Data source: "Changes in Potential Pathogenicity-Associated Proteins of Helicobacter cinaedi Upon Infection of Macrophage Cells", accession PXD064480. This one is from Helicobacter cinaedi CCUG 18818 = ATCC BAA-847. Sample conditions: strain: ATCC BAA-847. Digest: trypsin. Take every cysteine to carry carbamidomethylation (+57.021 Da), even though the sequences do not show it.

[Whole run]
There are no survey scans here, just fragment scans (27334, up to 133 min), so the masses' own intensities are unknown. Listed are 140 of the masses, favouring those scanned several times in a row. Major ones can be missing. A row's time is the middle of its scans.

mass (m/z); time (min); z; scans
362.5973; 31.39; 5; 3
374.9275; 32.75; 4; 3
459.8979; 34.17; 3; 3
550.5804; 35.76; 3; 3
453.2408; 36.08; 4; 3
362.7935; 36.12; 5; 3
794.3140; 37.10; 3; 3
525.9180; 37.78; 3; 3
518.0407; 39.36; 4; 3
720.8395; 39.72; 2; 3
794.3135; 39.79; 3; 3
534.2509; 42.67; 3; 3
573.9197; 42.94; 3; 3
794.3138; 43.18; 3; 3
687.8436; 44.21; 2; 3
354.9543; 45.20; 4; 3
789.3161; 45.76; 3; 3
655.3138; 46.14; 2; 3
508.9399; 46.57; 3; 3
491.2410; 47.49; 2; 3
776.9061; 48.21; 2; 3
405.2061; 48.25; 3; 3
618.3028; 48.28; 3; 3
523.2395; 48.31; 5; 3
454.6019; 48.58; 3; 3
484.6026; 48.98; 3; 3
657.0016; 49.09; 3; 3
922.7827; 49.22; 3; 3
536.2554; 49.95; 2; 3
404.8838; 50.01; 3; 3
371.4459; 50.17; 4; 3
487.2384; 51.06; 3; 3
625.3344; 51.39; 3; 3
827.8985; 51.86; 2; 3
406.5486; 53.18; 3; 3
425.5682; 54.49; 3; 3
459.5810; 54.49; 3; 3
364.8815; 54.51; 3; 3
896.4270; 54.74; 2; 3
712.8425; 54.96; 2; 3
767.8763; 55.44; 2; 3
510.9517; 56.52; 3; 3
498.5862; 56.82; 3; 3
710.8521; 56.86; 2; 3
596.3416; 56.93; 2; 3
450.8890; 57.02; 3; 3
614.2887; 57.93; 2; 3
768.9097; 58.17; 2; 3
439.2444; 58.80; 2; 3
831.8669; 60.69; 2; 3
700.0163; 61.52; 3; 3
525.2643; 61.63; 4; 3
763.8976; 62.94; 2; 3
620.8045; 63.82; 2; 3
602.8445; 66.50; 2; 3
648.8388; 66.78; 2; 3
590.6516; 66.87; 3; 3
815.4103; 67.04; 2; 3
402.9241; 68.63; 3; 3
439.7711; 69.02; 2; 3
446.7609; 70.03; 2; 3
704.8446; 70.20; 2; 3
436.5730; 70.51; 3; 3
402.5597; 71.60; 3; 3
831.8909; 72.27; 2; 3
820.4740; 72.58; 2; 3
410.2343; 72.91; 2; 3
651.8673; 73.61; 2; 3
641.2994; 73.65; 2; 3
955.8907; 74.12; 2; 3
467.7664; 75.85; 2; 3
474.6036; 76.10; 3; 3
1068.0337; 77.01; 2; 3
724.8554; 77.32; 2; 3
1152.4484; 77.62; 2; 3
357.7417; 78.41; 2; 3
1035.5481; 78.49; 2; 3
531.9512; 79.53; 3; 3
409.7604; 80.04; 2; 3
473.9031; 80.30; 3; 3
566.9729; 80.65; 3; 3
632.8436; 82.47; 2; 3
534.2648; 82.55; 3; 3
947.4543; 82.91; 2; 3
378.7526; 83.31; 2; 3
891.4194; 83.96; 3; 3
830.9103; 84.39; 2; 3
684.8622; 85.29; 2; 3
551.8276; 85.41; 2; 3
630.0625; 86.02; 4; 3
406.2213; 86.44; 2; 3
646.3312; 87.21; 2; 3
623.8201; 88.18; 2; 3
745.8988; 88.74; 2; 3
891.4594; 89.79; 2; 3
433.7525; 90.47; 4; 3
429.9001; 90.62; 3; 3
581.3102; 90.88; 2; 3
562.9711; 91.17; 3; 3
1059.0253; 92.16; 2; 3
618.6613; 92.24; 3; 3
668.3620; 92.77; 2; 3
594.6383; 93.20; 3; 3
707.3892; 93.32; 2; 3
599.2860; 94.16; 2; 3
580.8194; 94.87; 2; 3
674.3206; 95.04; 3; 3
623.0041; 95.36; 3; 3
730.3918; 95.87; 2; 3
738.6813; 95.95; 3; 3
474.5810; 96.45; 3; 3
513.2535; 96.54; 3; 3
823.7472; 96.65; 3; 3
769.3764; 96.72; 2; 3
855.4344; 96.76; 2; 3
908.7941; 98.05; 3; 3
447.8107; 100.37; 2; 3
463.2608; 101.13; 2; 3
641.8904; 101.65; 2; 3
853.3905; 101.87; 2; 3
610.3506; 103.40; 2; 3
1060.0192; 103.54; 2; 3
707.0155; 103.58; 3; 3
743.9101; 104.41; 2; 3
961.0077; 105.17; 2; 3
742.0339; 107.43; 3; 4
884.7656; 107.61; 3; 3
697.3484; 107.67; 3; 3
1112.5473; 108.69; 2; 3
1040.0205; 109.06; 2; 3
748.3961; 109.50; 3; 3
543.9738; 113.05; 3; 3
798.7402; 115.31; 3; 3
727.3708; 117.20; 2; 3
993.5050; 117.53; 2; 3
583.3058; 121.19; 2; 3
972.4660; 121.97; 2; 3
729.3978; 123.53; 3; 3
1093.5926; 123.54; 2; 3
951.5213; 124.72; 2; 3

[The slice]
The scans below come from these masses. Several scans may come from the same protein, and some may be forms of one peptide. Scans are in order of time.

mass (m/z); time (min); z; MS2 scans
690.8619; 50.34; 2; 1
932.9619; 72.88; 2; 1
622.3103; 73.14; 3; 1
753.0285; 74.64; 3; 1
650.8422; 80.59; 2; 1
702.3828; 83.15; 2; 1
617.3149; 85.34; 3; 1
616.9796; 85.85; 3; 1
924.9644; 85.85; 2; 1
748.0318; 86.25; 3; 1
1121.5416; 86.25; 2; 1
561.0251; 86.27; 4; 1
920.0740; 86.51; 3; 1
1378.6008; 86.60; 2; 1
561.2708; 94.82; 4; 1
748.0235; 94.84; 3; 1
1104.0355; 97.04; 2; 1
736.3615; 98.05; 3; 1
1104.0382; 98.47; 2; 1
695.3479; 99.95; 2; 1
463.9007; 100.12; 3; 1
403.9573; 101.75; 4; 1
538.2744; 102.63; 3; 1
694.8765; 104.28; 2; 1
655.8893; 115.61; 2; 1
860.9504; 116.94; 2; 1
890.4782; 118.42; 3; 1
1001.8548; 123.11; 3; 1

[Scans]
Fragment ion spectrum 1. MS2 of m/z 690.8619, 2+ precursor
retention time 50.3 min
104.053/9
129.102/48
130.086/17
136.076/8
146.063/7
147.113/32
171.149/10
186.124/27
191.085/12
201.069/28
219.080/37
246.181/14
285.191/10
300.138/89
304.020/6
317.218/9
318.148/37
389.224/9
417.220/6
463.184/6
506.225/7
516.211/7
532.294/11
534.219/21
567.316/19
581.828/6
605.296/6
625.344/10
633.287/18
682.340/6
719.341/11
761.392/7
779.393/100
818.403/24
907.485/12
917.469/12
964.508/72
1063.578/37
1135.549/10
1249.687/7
Annotated peaks: y1 +K (147.113); y2 +V (246.181); y3 +A (317.218); y5 +SY (567.316); y6 +D (682.340); y7 +P (779.393); y8 +K (907.485); y9 +G (964.508); y10 +V (1063.578); y10++ (532.294); y11++ +V (581.828); y12 +S (1249.687); y12++ (625.344); b2 +MS (219.080); b3 +V (318.148); b4 +V (417.220); b11 (1135.549); y1-H2O (129.102); y1-NH3 (130.086); b2-H2O (201.069); b3-H2O (300.138); a2 (191.085); a4 (389.224); GK internal (186.124); VGK internal (285.191); PDSY internal (463.184); PDSYA internal (534.219); PDSYAV internal (633.287); M immonium (104.053); Y immonium (136.076)
Putative IDs:
- MSVVGKPDSYAVK (prob. 99%)

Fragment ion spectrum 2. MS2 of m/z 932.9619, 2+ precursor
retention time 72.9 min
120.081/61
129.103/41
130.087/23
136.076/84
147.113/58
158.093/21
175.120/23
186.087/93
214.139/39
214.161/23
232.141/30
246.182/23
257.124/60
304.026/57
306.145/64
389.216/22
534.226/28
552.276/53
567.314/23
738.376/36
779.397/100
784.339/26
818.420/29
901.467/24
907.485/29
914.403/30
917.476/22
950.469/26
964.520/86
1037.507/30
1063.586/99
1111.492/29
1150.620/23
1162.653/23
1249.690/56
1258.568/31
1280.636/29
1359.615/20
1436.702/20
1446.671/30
Compared with scan 1, this peptide measures about 484.20 Da heavier. Shared peaks include that scan's y1, y2, y5, y7, y8, y9, y10 and y12.
Annotated peaks: y1 +K (147.113); y2 +V (246.182); y5 +SYA (567.314); y7 +PD (779.397); y8 +K (907.485); y9 +G (964.520); y10 +V (1063.586); y11 +V (1162.653); y12 +S (1249.690); b3 +TGF (306.145); y1-H2O (129.103); y1-NH3 (130.087); b7-H2O (784.339); F immonium (120.081); Y immonium (136.076)
Putative IDs:
- TGFYM(ox)SVVGKPDSYAVK (prob. 99%)

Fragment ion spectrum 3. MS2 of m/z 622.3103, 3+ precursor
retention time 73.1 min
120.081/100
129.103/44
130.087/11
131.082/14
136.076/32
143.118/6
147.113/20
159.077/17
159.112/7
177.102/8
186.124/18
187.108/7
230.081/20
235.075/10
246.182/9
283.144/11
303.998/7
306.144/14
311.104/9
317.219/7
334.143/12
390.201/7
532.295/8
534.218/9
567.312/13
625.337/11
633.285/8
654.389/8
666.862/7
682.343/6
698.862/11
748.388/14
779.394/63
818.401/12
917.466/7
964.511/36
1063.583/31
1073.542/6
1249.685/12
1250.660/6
Same neutral mass as scan 2, at another charge and at about the same time. The peaks in common include scan 2's b3, y1, y2, y5, y7, y9, y10 and y12.
Annotated peaks: y1 +K (147.113); y2 +V (246.182); y3 +A (317.219); y3++ (159.112); y5 +SY (567.312); y6 +D (682.343); y7 +P (779.394); y7++ (390.201); y9 +GK (964.511); y10 +V (1063.583); y10++ (532.295); y12 +SV (1249.685); y12++ (625.337); y13++ +M(ox) (698.862); b2 +TG (159.077); b3 +F (306.144); y1-H2O (129.103); y1-NH3 (130.087); y13-CH4SO++ (666.862); a2 (131.082); GK internal (186.124); SV internal (187.108); M(ox)S internal (235.075); YM(ox) internal (311.104); M(ox)SV internal (334.143); PDSYA internal (534.218); PDSYAV internal (633.285); F immonium (120.081); Y immonium (136.076)
Putative IDs:
- TGFYM(ox)SVVGKPDSYAVK (prob. 99%)

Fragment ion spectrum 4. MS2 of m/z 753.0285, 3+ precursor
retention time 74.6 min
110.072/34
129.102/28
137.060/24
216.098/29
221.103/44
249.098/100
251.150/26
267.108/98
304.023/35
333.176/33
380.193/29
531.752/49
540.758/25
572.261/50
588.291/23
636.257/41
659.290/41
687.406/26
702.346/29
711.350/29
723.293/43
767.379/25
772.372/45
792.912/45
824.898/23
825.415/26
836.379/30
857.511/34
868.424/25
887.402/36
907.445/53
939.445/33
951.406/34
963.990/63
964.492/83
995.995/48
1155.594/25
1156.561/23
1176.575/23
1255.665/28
Annotated peaks: y5 (636.257); y6 +S (723.293); y7 +I (836.379); y8 +D (951.406); y14++ (824.898); y16++ +ND (939.445); y17++ +L (995.995); b2 +EH (267.108); b3 +L (380.193); b9++ (540.758); b12++ +IID (711.350); y5-CH4SO (572.261); y6-CH4SO (659.290); y8-CH4SO (887.402); y14-CH4SO++ (792.912); y16-CH4SO++ (907.445); y17-CH4SO++ (963.990); b2-H2O (249.098); b9-H2O++ (531.752); b10-NH3 (1176.575); b10-H2O++ (588.291); b12-H2O++ (702.346); HL internal (251.150); H immonium (110.072); y17-CH4SO++ M+1 (964.492)
Putative IDs:
- EHLNDSRVEIIDISPM(ox)GCR (prob. 90%)

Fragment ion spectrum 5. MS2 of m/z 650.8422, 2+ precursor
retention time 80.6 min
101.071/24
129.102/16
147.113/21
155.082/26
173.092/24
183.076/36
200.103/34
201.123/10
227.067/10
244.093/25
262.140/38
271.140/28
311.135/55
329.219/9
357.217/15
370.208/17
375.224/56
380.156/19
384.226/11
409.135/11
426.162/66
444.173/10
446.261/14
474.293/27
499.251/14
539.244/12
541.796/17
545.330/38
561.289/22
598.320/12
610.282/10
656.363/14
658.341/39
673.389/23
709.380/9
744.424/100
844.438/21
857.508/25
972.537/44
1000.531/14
Annotated peaks: y1 +K (147.113); y2 +D (262.140); y3 +L (375.224); y4 +V (474.293); y5 +A (545.330); y6 +Q (673.389); y7 +A (744.424); y8 +I (857.508); y9 +D (972.537); b4 (444.173); y1-H2O (129.102); y3-H2O (357.217); y6-NH3 (656.363); y10-H2O++ (541.796); b2-H2O (183.076); b3-H2O (311.135); b4-H2O (426.162); b5-H2O (539.244); b6-H2O (610.282); a2 (173.092); AQ internal (200.103); QD internal (244.093); AQA internal (271.140); AQAV internal (370.208); IAQA internal (384.226); Q immonium (101.071)
Putative IDs:
- EAQDIAQAVLDK (prob. 99%)

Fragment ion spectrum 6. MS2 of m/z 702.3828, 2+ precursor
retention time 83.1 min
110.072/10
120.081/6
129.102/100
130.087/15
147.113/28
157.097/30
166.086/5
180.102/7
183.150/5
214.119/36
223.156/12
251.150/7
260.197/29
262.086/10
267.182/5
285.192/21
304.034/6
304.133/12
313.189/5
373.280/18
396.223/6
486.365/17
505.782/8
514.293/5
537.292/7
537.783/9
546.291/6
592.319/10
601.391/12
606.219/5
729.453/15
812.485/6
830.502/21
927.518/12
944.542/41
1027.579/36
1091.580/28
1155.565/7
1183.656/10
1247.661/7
Annotated peaks: y1 +K (147.113); y2 +L (260.197); y3 +L (373.280); y4 +L (486.365); y5 +D (601.391); y6 +Q (729.453); y7 +T (830.502); y8 +N (944.542); y9 +M(ox) (1091.580); y9++ (546.291); y11 +GV (1247.661); b2 +GV (157.097); b3 +G (214.119); b4 +V (313.189); y1-NH3 (130.087); y7-H2O (812.485); y8-NH3 (927.518); y9-CH4SO (1027.579); y9-CH4SO++ (514.293); y9-H2O++ (537.292); y9-NH3++ (537.783); b5-CH4SO (396.223); a2 (129.102); a4 (285.192); M(ox)N internal (262.086); GVM(ox) internal (304.133)
Putative IDs:
- GVGVM(ox)NTQDLLLK (prob. 99%)

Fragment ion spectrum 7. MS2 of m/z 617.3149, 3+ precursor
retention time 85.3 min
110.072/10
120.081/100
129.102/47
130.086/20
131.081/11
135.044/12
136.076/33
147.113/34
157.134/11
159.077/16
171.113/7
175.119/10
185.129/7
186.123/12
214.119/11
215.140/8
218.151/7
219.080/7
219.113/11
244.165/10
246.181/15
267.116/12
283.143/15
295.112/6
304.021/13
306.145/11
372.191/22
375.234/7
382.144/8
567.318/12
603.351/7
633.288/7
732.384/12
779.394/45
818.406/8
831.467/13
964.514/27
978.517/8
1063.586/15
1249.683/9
Annotated peaks: y1 +K (147.113); y2 +V (246.181); y5 +SYA (567.318); y7 +PD (779.394); y9 +GK (964.514); y10 +V (1063.586); y12 +SV (1249.683); b2 +TG (159.077); b3 +F (306.145); y1-H2O (129.102); y1-NH3 (130.086); a2 (131.081); AV internal (171.113); GK internal (186.123); MS internal (219.080); YM-CO internal (267.116); YM internal (295.112); YMS internal (382.144); PDSYAV internal (633.288); F immonium (120.081); Y immonium (136.076)
Putative IDs:
- TGFYMSVVGKPDSYAVK at M+1 (prob. 99%)

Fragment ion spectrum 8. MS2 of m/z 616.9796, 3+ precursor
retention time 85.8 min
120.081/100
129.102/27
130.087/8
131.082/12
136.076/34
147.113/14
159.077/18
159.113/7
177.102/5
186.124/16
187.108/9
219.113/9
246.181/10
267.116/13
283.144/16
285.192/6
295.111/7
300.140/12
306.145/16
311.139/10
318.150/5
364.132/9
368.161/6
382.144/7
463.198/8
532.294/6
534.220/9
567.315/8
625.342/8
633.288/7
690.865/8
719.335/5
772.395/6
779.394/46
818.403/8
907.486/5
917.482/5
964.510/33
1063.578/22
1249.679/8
Compared with scan 3, this peptide measures about 15.99 Da lighter. Recurring here: that scan's y3++, y5, y7, y9, y10, y10++, y12 and y12++. Shifted by that mass, divided by the ion's charge: that scan's y13++ to 690.865.
Annotated peaks: y1 +K (147.113); y2 +V (246.181); y3++ +A (159.113); y5 +SY (567.315); y7 +PD (779.394); y8 +K (907.486); y9 +G (964.510); y10 +V (1063.578); y10++ (532.294); y12 +SV (1249.679); y12++ (625.342); y13++ +M (690.865); y14++ +Y (772.395); b2 +TG (159.077); b3 +F (306.145); y1-H2O (129.102); y1-NH3 (130.087); a2 (131.082); GK internal (186.124); SV internal (187.108); YM-CO internal (267.116); FY-CO internal (283.144); VGK internal (285.192); YM internal (295.111); MSV-H2O internal (300.140); FY internal (311.139); MSV internal (318.150); YMS-H2O internal (364.132); GFY internal (368.161); YMS internal (382.144); PDSYA internal (534.220); PDSYAV internal (633.288); F immonium (120.081); Y immonium (136.076)
Putative IDs:
- TGFYMSVVGKPDSYAVK (prob. 99%)

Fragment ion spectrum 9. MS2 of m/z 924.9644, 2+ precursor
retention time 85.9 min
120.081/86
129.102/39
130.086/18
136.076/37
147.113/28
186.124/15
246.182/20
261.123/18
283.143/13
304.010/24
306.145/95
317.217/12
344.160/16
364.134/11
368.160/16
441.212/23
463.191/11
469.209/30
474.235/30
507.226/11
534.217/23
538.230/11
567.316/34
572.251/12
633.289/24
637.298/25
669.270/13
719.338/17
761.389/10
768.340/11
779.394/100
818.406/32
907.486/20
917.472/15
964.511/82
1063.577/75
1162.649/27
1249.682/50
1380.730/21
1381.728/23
The same neutral mass as scan 8, at another charge and at about the same time. Recurring here: scan 8's y1, y2, y5, y7, y8, y9, y10 and y12.
Annotated peaks: y1 +K (147.113); y2 +V (246.182); y3 +A (317.217); y5 +SY (567.316); y7 +PD (779.394); y8 +K (907.486); y9 +G (964.511); y10 +V (1063.577); y11 +V (1162.649); y12 +S (1249.682); y13 +M (1380.730); b3 +TGF (306.145); b4 +Y (469.209); y1-H2O (129.102); y1-NH3 (130.086); y7-H2O (761.389); b6-H2O (669.270); b7-H2O (768.340); a4 (441.212); GK internal (186.124); GFY internal (368.160); PDSYA internal (534.217); PDSYAV internal (633.289); F immonium (120.081); Y immonium (136.076); y13 M+1 (1381.728)
Putative IDs:
- TGFYMSVVGKPDSYAVK (prob. 99%)

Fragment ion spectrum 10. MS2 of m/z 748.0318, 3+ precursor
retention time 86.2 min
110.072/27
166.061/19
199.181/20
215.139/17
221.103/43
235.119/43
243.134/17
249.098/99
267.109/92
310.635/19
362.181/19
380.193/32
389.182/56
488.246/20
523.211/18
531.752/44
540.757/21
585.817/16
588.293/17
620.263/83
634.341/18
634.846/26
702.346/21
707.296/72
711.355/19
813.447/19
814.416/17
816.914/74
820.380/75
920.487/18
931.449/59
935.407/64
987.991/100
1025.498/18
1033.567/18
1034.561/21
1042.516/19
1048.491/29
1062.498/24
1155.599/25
Annotated peaks: y4 (523.211); y5 +P (620.263); y5++ (310.635); y6 +S (707.296); y7 +I (820.380); y8 +D (935.407); y9 +I (1048.491); y14++ (816.914); y16++ +ND (931.449); y17++ +L (987.991); b2 +EH (267.109); b3 +L (380.193); b9++ (540.757); b12++ +IID (711.355); b2-H2O (249.098); b3-H2O (362.181); b9-H2O (1062.498); b9-H2O++ (531.752); b10-H2O++ (588.293); b12-H2O++ (702.346); EI-CO internal (215.139); EI internal (243.134); H immonium (110.072)
Putative IDs:
- EHLNDSRVEIIDISPMGCR at M+1 (prob. 99%)

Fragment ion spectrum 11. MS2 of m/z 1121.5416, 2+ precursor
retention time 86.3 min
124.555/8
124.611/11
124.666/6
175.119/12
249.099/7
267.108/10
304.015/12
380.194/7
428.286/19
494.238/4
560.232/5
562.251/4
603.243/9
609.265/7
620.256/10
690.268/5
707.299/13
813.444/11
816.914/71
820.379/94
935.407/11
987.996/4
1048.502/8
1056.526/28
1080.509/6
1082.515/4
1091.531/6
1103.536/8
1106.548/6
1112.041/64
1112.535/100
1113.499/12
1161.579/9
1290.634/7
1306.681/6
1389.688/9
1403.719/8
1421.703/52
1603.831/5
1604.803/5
Annotated peaks: y1 +R (175.119); y5 (620.256); y6 +S (707.299); y7 +I (820.379); y8 +D (935.407); y9 +I (1048.502); y10 +I (1161.579); y11 +E (1290.634); y12 +V (1389.688); y14++ +SR (816.914); y17++ +LND (987.996); y18++ +H (1056.526); b2 +EH (267.108); b3 +L (380.194); b4 +N (494.238); b5 +D (609.265); b9 (1080.509); b11 +II (1306.681); b12 +D (1421.703); y5-NH3 (603.243); y6-NH3 (690.268); b2-H2O (249.099); b14-H2O (1603.831); b14-NH3 (1604.803); precursor-H2O++ (1112.041); precursor-NH3++ (1112.535)
Putative IDs:
- EHLNDSRVEIIDISPMGCR at M+1 (prob. 99%)

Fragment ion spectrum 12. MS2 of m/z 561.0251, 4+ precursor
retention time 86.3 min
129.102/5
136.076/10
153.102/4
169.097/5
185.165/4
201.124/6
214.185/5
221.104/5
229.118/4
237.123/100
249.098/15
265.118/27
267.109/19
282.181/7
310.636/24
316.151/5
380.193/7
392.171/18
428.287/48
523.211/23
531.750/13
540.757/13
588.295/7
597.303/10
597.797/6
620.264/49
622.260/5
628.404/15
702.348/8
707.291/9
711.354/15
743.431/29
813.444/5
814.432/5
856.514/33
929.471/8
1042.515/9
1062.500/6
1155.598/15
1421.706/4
Compared with scan 4, this peptide measures about 15.99 Da lighter. The peaks in common include that scan's b2, b3, b9++ and b12++. Shifted by that mass: scan 4's y5 to 620.264, y6 to 707.291.
Annotated peaks: y3 +GCR (392.171); y4 +M (523.211); y5 +P (620.264); y5++ (310.636); y6 +S (707.291); b2 +EH (267.109); b3 +L (380.193); b9++ (540.757); b10++ +I (597.303); b12 +ID (1421.706); b12++ (711.354); b2-H2O (249.098); b9-H2O (1062.500); b9-H2O++ (531.750); b10-H2O++ (588.295); b12-H2O++ (702.348); DIS internal (316.151)
Putative IDs:
- EHLNDSRVEIIDISPMGCR (prob. 99%)
Probable co-eluting peptide: TYIDSIPAIK, 2+, precursor 560.82. Ions: b2 (265.118); y4 (428.287); y6 (628.404); y7 (743.431); y8 (856.514)

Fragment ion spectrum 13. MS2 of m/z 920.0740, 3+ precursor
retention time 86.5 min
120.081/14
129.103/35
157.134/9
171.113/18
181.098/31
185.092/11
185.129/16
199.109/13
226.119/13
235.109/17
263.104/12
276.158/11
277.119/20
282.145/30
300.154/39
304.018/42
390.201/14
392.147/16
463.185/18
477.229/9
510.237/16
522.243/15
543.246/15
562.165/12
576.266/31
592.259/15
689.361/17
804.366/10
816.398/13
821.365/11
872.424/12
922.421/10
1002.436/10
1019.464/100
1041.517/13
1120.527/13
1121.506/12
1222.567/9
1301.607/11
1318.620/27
Annotated peaks: y2 +KE (276.158); y3 +N (390.201); y4 +S (477.229); y5 +D (592.259); y7 +TQ (821.365); y8 +T (922.421); y9 +P (1019.464); y9++ (510.237); y10 +T (1120.527); y12 +PT (1318.620); b2 +LA (185.129); b3 +D (300.154); b5 +FE (576.266); b6 +I (689.361); b7 +D (804.366); y9-NH3 (1002.436); y12-NH3 (1301.607); b3-H2O (282.145); a2 (157.134); PT-CO internal (171.113); PT-H2O internal (181.098); SP internal (185.092); PT internal (199.109); DF-CO internal (235.109); DF internal (263.104); FE internal (277.119); DFE internal (392.147); ADFE internal (463.185); PTTQD internal (543.246); F immonium (120.081)
Putative IDs:
- LADFEIDDSDETSPTTPTTQDSNKE at M+2 (prob. 99%)

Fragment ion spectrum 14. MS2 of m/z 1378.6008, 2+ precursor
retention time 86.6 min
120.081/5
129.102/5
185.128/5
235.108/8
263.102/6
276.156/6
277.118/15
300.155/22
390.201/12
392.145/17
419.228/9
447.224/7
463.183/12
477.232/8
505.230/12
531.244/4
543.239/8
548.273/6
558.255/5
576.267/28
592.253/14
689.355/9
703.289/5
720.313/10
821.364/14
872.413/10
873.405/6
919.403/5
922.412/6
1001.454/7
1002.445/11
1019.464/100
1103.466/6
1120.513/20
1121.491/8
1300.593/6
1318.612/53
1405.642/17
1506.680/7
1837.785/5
Annotated peaks: y2 +KE (276.156); y3 +N (390.201); y4 +S (477.232); y5 +D (592.253); y6 +Q (720.313); y7 +T (821.364); y8 +T (922.412); y9 +P (1019.464); y10 +T (1120.513); y12 +PT (1318.612); y13 +S (1405.642); y14 +T (1506.680); y17 +SDE (1837.785); b2 +LA (185.128); b3 +D (300.155); b4 +F (447.224); b5 +E (576.267); b6 +I (689.355); b8 +DD (919.403); y6-NH3 (703.289); y9-H2O (1001.454); y9-NH3 (1002.445); y12-H2O (1300.593); b5-H2O (558.255); a4 (419.228); a5 (548.273); DF-CO internal (235.108); DF internal (263.102); FE internal (277.118); DFE internal (392.145); ADFE internal (463.183); DFEI internal (505.230); PTTQD internal (543.239); F immonium (120.081)
Putative IDs:
- LADFEIDDSDETSPTTPTTQDSNKE (prob. 99%)

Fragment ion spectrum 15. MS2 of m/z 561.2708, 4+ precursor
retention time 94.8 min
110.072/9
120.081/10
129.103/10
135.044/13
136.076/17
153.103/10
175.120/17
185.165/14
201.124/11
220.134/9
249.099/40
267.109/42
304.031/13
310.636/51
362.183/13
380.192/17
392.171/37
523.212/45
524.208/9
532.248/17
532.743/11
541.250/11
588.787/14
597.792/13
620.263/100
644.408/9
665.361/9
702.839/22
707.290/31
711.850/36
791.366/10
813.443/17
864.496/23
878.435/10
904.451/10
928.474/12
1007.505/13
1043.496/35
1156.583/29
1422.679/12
Compared with scan 12, this peptide measures about 0.98 Da heavier. Shared peaks include scan 12's b2, b3, y3, y4, y5, y5++ and y6. Shifted by that mass, divided by the ion's charge: that scan's b9++ to 541.250, b10++ to 597.792, b12 to 1422.679, b12++ to 711.850.
Annotated peaks: y1 +R (175.120); y3 +GC (392.171); y4 +M (523.212); y5 +P (620.263); y5++ (310.636); y6 +S (707.290); b2 +EH (267.109); b3 +L (380.192); b9++ (541.250); b10++ +I (597.792); b12 +ID (1422.679); b12++ (711.850); b2-H2O (249.099); b3-H2O (362.183); b9-H2O++ (532.248); b10-H2O++ (588.787); b12-H2O++ (702.839); IS internal (201.124); H immonium (110.072)
Putative IDs:
- EHLN(deam)DSRVEIIDISPMGCR (prob. 85%)

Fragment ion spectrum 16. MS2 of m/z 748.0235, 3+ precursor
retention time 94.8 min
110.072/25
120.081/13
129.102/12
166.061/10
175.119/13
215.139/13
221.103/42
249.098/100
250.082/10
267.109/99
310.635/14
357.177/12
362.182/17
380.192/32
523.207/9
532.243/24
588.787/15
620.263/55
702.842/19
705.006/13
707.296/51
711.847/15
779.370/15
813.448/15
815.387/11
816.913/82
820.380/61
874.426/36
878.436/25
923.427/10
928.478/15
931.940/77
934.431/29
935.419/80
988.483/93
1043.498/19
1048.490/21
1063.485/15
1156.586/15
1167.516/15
Same neutral mass as scan 15, in a different charge state and at about the same time. The peaks in common include that scan's b2, b3, b12++, y1, y4, y5, y5++ and y6.
Annotated peaks: y1 +R (175.119); y4 +MGC (523.207); y5 +P (620.263); y5++ (310.635); y6 +S (707.296); y7 +I (820.380); y9 +ID (1048.490); y14++ (816.913); y15++ +D (874.426); y16++ +N(deam) (931.940); y17++ +L (988.483); y18+++ +H (705.006); b2 +EH (267.109); b3 +L (380.192); b12++ (711.847); y16-NH3++ (923.427); b2-H2O (249.098); b3-H2O (362.182); b8-H2O (934.431); b9-H2O (1063.485); b9-H2O++ (532.243); b10-H2O++ (588.787); b12-H2O++ (702.842); H immonium (110.072)
Putative IDs:
- EHLN(deam)DSRVEIIDISPMGCR (prob. 99%)

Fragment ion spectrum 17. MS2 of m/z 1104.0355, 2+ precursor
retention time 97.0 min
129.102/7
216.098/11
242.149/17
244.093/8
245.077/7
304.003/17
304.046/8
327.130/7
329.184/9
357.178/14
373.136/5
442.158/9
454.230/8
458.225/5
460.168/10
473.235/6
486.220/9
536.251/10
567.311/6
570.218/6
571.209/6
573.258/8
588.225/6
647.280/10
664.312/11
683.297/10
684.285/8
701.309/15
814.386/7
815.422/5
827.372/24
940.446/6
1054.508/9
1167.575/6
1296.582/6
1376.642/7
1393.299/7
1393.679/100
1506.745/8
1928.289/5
Annotated peaks: y5 (536.251); y6 +Q (664.312); y7 +Y (827.372); y8 +I (940.446); y9 +N (1054.508); y10 +L (1167.575); y12 +PE (1393.679); y13 +I (1506.745); b2 +IQ (242.149); b3 +D (357.178); b4 +E (486.220); b5 +S (573.258); b6 +Q (701.309); b7 +I (814.386); y1-H2O (129.102); y6-NH3 (647.280); y12-NH3 (1376.642); b6-H2O (683.297); b6-NH3 (684.285); a3 (329.184); a4 (458.225); SQ internal (216.098); QD internal (244.093); DE internal (245.077); QDE internal (373.136); PELN internal (454.230); QDES internal (460.168); PELNI internal (567.311)
Putative IDs:
- IQDESQIPELNIYQCGTAK (prob. 99%)

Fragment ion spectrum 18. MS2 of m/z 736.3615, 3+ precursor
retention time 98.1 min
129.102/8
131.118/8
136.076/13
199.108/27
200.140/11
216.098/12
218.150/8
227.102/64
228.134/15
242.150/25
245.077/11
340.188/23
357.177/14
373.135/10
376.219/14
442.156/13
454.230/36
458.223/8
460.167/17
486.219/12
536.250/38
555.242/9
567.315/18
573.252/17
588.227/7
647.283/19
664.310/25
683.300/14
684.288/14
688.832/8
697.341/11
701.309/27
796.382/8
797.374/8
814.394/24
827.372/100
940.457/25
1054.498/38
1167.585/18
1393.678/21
The same neutral mass as scan 17, at another charge. The peaks in common include that scan's b7, y5, y6, y7, y8, y9, y10 and y12.
Annotated peaks: y2 +AK (218.150); y4 +GT (376.219); y5 +C (536.250); y6 +Q (664.310); y7 +Y (827.372); y8 +I (940.457); y9 +N (1054.498); y10 +L (1167.585); y12 +PE (1393.678); y12++ (697.341); b2 +IQ (242.150); b3 +D (357.177); b4 +E (486.219); b5 +S (573.252); b6 +Q (701.309); b7 +I (814.394); y1-H2O (129.102); y2-H2O (200.140); y6-NH3 (647.283); y12-NH3++ (688.832); b5-H2O (555.242); b6-H2O (683.300); b6-NH3 (684.288); b7-H2O (796.382); b7-NH3 (797.374); a4 (458.223); PE-CO internal (199.108); SQ internal (216.098); PE internal (227.102); LN internal (228.134); DE internal (245.077); IPE internal (340.188); QDE internal (373.135); PELN internal (454.230); QDES internal (460.167); PELNI internal (567.315); Y immonium (136.076)
Putative IDs:
- IQDESQIPELNIYQCGTAK (prob. 99%)

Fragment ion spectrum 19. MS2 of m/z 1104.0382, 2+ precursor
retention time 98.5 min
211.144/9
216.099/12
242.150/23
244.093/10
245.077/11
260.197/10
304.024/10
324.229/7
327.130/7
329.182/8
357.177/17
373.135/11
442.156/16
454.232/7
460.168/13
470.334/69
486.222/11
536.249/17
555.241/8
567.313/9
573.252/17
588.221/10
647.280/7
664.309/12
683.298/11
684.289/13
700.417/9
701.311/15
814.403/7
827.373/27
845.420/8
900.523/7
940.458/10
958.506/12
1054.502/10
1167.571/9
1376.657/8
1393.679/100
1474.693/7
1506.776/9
The same neutral mass as scan 18, at another charge and at about the same time. The peaks in common include scan 18's b6, b7, y5, y6, y7, y8, y9 and y12.
Annotated peaks: y5 (536.249); y6 +Q (664.309); y7 +Y (827.373); y8 +I (940.458); y9 +N (1054.502); y12 +PEL (1393.679); y13 +I (1506.776); b2 +IQ (242.150); b3 +D (357.177); b4 +E (486.222); b5 +S (573.252); b6 +Q (701.311); b7 +I (814.403); y6-NH3 (647.280); y12-NH3 (1376.657); b5-H2O (555.241); b6-H2O (683.298); b6-NH3 (684.289); a3 (329.182); IP internal (211.144); SQ internal (216.099); QD internal (244.093); DE internal (245.077); QDE internal (373.135); PELN internal (454.232); QDES internal (460.168); PELNI internal (567.313)
Putative IDs:
- IQDESQIPELNIYQCGTAK (prob. 99%)

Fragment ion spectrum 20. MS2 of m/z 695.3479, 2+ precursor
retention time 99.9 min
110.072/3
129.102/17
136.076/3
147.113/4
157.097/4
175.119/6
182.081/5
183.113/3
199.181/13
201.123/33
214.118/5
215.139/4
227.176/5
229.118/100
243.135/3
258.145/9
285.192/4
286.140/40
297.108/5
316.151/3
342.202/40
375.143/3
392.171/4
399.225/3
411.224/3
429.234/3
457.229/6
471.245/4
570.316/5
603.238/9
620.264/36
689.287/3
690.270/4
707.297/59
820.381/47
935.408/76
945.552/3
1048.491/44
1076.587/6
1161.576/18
Against scan 12, this peptide measures about 851.39 Da lighter. Recurring here: that scan's y3, y5 and y6. Moved by the same mass: that scan's b12 to 570.316 (b5 here).
Annotated peaks: y1 +R (175.119); y3 +GC (392.171); y5 +PM (620.264); y6 +S (707.297); y7 +I (820.381); y8 +D (935.408); y9 +I (1048.491); y10 +I (1161.576); b2 +VE (229.118); b3 +I (342.202); b5 +ID (570.316); y3-NH3 (375.143); y5-NH3 (603.238); y6-H2O (689.287); y6-NH3 (690.270); a2 (201.123); II-CO internal (199.181); EI-CO internal (215.139); II internal (227.176); EI internal (243.135); DIS internal (316.151); IDIS internal (429.234); EIID internal (471.245)
Putative IDs:
- VEIIDISPMGCR (prob. 99%)

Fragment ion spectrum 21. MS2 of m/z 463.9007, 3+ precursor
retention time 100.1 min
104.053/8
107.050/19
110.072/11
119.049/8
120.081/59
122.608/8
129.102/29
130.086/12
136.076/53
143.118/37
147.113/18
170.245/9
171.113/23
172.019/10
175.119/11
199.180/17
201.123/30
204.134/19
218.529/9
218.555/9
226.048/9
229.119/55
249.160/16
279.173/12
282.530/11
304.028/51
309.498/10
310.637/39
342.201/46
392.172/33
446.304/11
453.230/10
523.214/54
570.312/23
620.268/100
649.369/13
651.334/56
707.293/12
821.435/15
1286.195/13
The same neutral mass as scan 20, at another charge and at about the same time. Recurring here: scan 20's b2, b3, b5, y1, y3, y5 and y6.
Annotated peaks: y1 +R (175.119); y3 +GC (392.172); y4 +M (523.214); y5 +P (620.268); y5++ (310.637); y6 +S (707.293); b2 +VE (229.119); b3 +I (342.201); b5 +ID (570.312); a2 (201.123); M immonium (104.053)
Putative IDs:
- VEIIDISPMGCR (prob. 99%)

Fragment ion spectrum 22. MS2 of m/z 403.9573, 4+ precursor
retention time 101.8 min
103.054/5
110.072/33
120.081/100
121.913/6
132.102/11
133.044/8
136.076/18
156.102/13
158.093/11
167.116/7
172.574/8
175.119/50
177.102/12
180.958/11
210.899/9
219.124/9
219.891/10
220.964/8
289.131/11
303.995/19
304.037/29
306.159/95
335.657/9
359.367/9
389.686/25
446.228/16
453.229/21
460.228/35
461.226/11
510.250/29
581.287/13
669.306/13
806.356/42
Annotated peaks: y1 +R (175.119); y2 +M (306.159); y3 +F (453.229); y4 +G (510.250); y5 +A (581.287); b6 (669.306); b7 +H (806.356); b8++ +L (460.228); y1-NH3 (158.093); y2-NH3 (289.131); H immonium (110.072); F immonium (120.081)
Putative IDs:
- GIHTMEHLIAGFMR (prob. 99%)

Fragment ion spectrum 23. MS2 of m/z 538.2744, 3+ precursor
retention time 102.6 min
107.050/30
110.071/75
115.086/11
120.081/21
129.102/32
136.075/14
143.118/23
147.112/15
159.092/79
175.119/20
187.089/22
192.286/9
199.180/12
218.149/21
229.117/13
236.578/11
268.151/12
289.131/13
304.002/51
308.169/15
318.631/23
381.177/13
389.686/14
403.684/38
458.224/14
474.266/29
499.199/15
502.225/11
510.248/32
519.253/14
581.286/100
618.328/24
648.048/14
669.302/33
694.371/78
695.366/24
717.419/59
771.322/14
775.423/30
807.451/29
The same neutral mass as scan 22, in a different charge state. Shared peaks include that scan's b6, y1, y4 and y5.
Annotated peaks: y1 +R (175.119); y4 +GFM (510.248); y5 +A (581.286); y6 +I (694.371); y7 +L (807.451); b3 +GIH (308.169); b6 +TME (669.302); b7++ +H (403.684); y2-NH3 (289.131); a2 (143.118); HTME internal (499.199); H immonium (110.071); F immonium (120.081)
Putative IDs:
- GIHTMEHLIAGFMR (prob. 99%)

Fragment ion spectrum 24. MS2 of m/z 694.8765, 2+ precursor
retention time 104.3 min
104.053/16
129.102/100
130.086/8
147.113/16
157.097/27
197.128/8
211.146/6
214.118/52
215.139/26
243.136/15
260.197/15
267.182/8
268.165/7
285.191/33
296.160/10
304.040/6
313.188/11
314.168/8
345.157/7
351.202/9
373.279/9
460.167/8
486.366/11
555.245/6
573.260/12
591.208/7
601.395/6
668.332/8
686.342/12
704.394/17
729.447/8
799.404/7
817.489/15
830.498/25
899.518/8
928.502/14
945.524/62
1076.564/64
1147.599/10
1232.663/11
Compared with scan 6, the neutral mass is about 15.01 Da lighter. Recurring here: that scan's b4, y1, y2, y3, y4, y5, y6 and y7. Moved by the same mass: scan 6's y9 to 1076.564, y11 to 1232.663.
Annotated peaks: y1 +K (147.113); y2 +L (260.197); y3 +L (373.279); y4 +L (486.366); y5 +D (601.395); y6 +Q (729.447); y7 +T (830.498); y8 +N(deam) (945.524); y9 +M (1076.564); y11 +GV (1232.663); b2 +GV (157.097); b3 +G (214.118); b4 +V (313.188); y1-NH3 (130.086); y8-NH3 (928.502); a2 (129.102); a4 (285.191); N(deam)TQD internal (460.167); M immonium (104.053)
Putative IDs:
- GVGVMN(deam)TQDLLLK (prob. 99%)

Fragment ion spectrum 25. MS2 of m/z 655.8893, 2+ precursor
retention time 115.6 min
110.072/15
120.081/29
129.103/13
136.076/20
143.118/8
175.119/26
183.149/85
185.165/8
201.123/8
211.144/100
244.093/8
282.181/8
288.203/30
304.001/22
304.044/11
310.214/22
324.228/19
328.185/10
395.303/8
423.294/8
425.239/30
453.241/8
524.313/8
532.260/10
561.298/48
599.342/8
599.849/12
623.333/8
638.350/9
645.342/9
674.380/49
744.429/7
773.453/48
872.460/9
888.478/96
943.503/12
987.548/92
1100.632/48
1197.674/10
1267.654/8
Annotated peaks: y1 +R (175.119); y2 +I (288.203); y5 +GSE (561.298); y6 +L (674.380); y7 +V (773.453); y8 +D (888.478); y9 +V (987.548); y10 +L (1100.632); y11 +P (1197.674); y11++ (599.342); b2 +LP (211.144); b3 +L (324.228); b4 +V (423.294); a2 (183.149); a4 (395.303); PLV internal (310.214); LVD internal (328.185); PLVD internal (425.239); y11++ M+1 (599.849)
Putative IDs:
- LPLVDVLGSEIR (prob. 99%)

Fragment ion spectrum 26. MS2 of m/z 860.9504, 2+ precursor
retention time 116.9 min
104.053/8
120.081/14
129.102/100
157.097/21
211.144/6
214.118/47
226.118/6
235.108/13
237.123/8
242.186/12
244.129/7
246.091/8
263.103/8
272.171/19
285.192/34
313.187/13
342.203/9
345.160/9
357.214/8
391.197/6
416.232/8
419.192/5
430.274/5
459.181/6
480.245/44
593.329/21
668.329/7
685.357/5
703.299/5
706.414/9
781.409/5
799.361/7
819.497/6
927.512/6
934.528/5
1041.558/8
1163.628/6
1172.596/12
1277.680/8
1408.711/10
Against scan 6, the neutral mass is about 317.14 Da heavier. The peaks in common include scan 6's b2, b3 and b4. Moved by the same mass: scan 6's y9 to 1408.711 (y12 here).
Annotated peaks: y2 +FA (237.123); y4 +KD (480.245); y5 +L (593.329); y6 +L (706.414); y7 +L (819.497); y8 +D (934.528); y10 +TQ (1163.628); y11 +N (1277.680); y12 +M (1408.711); b2 +GV (157.097); b3 +G (214.118); b4 +V (313.187); a2 (129.102); a4 (285.192); DF-CO internal (235.108); LK internal (242.186); KD internal (244.129); MN internal (246.091); DF internal (263.103); DLL internal (342.203); VMN internal (345.160); LKD internal (357.214); KDF internal (391.197); NTQD internal (459.181); M immonium (104.053); F immonium (120.081)
Putative IDs:
- GVGVMNTQDLLLKDFA (prob. 99%)

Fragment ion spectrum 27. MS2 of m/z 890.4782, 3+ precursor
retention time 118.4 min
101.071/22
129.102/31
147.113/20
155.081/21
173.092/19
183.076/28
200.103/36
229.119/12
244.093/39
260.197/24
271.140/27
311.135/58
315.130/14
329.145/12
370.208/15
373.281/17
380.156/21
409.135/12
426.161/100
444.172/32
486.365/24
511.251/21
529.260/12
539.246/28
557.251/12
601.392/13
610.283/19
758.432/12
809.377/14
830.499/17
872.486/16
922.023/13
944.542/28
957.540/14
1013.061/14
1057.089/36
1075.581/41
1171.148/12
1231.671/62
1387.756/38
Relative to scan 6, the neutral mass is about 1265.66 Da heavier. The peaks in common include that scan's y1, y2, y3, y4, y5, y7 and y8.
Annotated peaks: y1 +K (147.113); y2 +L (260.197); y3 +L (373.281); y4 +L (486.365); y5 +D (601.392); y7 +TQ (830.499); y8 +N (944.542); y9 +M (1075.581); y11 +GV (1231.671); y13 +GV (1387.756); y14++ +K (758.432); y16++ +LD (872.486); y17++ +V (922.023); y18++ +A (957.540); y20++ +AQ (1057.089); y22++ +DI (1171.148); b3 +EAQ (329.145); b4 +D (444.172); b5 +I (557.251); y1-H2O (129.102); y19-NH3++ (1013.061); b2-H2O (183.076); b3-H2O (311.135); b4-H2O (426.161); b5-H2O (539.246); b6-H2O (610.283); b8-H2O (809.377); a2 (173.092); a5 (529.260); AQ internal (200.103); DI internal (229.119); QD internal (244.093); AQA internal (271.140); AQD internal (315.130); AQAV internal (370.208); Q immonium (101.071)
Putative IDs:
- EAQDIAQAVLDKGVGVMNTQDLLLK (prob. 99%)

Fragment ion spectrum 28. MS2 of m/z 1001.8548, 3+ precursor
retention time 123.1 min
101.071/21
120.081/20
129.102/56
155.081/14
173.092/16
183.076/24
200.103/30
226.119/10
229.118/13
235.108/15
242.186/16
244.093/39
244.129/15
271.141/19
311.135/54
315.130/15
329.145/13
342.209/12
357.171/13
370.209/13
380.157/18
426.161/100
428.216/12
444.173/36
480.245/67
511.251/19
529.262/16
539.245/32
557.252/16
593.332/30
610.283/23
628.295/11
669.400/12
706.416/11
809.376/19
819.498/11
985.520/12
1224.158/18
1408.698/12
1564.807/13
Annotated peaks: y4 (480.245); y5 +L (593.332); y6 +L (706.416); y7 +L (819.498); y14 (1564.807); b3 +EAQ (329.145); b4 +D (444.173); b5 +I (557.252); b6 +A (628.295); b2-H2O (183.076); b3-H2O (311.135); b4-H2O (426.161); b5-H2O (539.245); b6-H2O (610.283); b8-H2O (809.376); a2 (173.092); a5 (529.262); AQ internal (200.103); DI internal (229.118); LK internal (242.186); QD internal (244.093); DK internal (244.129); AQA internal (271.141); AQD internal (315.130); AQAV internal (370.209); AQDI internal (428.216); Q immonium (101.071); F immonium (120.081)
Putative IDs:
- EAQDIAQAVLDKGVGVMNTQDLLLKDFA at M+1 (prob. 90%)

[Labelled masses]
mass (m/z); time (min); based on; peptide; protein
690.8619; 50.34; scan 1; MSVVGKPDSYAVK; ygaG
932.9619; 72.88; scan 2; TGFYM(ox)SVVGKPDSYAVK; ygaG
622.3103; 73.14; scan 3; TGFYM(ox)SVVGKPDSYAVK; ygaG
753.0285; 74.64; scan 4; EHLNDSRVEIIDISPM(ox)GCR; ygaG
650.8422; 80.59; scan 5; EAQDIAQAVLDK; ygaG
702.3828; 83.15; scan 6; GVGVM(ox)NTQDLLLK; ygaG
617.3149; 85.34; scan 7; TGFYMSVVGKPDSYAVK at M+1; ygaG
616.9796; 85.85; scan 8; TGFYMSVVGKPDSYAVK; ygaG
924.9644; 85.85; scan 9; TGFYMSVVGKPDSYAVK; ygaG
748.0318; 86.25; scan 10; EHLNDSRVEIIDISPMGCR at M+1; ygaG
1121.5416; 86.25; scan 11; EHLNDSRVEIIDISPMGCR at M+1; ygaG
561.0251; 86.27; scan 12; EHLNDSRVEIIDISPMGCR; ygaG
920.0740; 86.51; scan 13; LADFEIDDSDETSPTTPTTQDSNKE at M+2; tatC
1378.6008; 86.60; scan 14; LADFEIDDSDETSPTTPTTQDSNKE; tatC
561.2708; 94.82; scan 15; EHLN(deam)DSRVEIIDISPMGCR; ygaG
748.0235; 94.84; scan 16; EHLN(deam)DSRVEIIDISPMGCR; ygaG
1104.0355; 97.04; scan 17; IQDESQIPELNIYQCGTAK; ygaG
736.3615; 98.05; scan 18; IQDESQIPELNIYQCGTAK; ygaG
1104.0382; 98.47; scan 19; IQDESQIPELNIYQCGTAK; ygaG
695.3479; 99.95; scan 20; VEIIDISPMGCR; ygaG
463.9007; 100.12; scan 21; VEIIDISPMGCR; ygaG
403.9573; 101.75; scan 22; GIHTMEHLIAGFMR; ygaG
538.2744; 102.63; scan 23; GIHTMEHLIAGFMR; ygaG
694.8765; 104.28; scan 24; GVGVMN(deam)TQDLLLK; ygaG
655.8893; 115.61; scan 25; LPLVDVLGSEIR; tatC
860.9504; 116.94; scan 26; GVGVMNTQDLLLKDFA; ygaG
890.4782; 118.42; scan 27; EAQDIAQAVLDKGVGVMNTQDLLLK; ygaG
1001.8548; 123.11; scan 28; EAQDIAQAVLDKGVGVMNTQDLLLKDFA at M+1; ygaG

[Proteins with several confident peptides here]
- Scans 1, 2, 3, 4, 5, 6, 7, 8, 9, 10, 11, 12, 15, 16, 17, 18, 19, 20, 21, 22, 23, 24, 26, 27 and 28: 11 peptides of S-ribosylhomocysteine lyase (ygaG, A0AAI8QHG8). These scans cover residues 52-101, 114-132 and 138-165 of its 165 residues.
- Scans 13, 14 and 25: 2 peptides of Sec-independent protein translocase protein TatC (tatC, A0ABN0BDE3). These scans cover residues 43-54 and 240-264 of its 264 residues.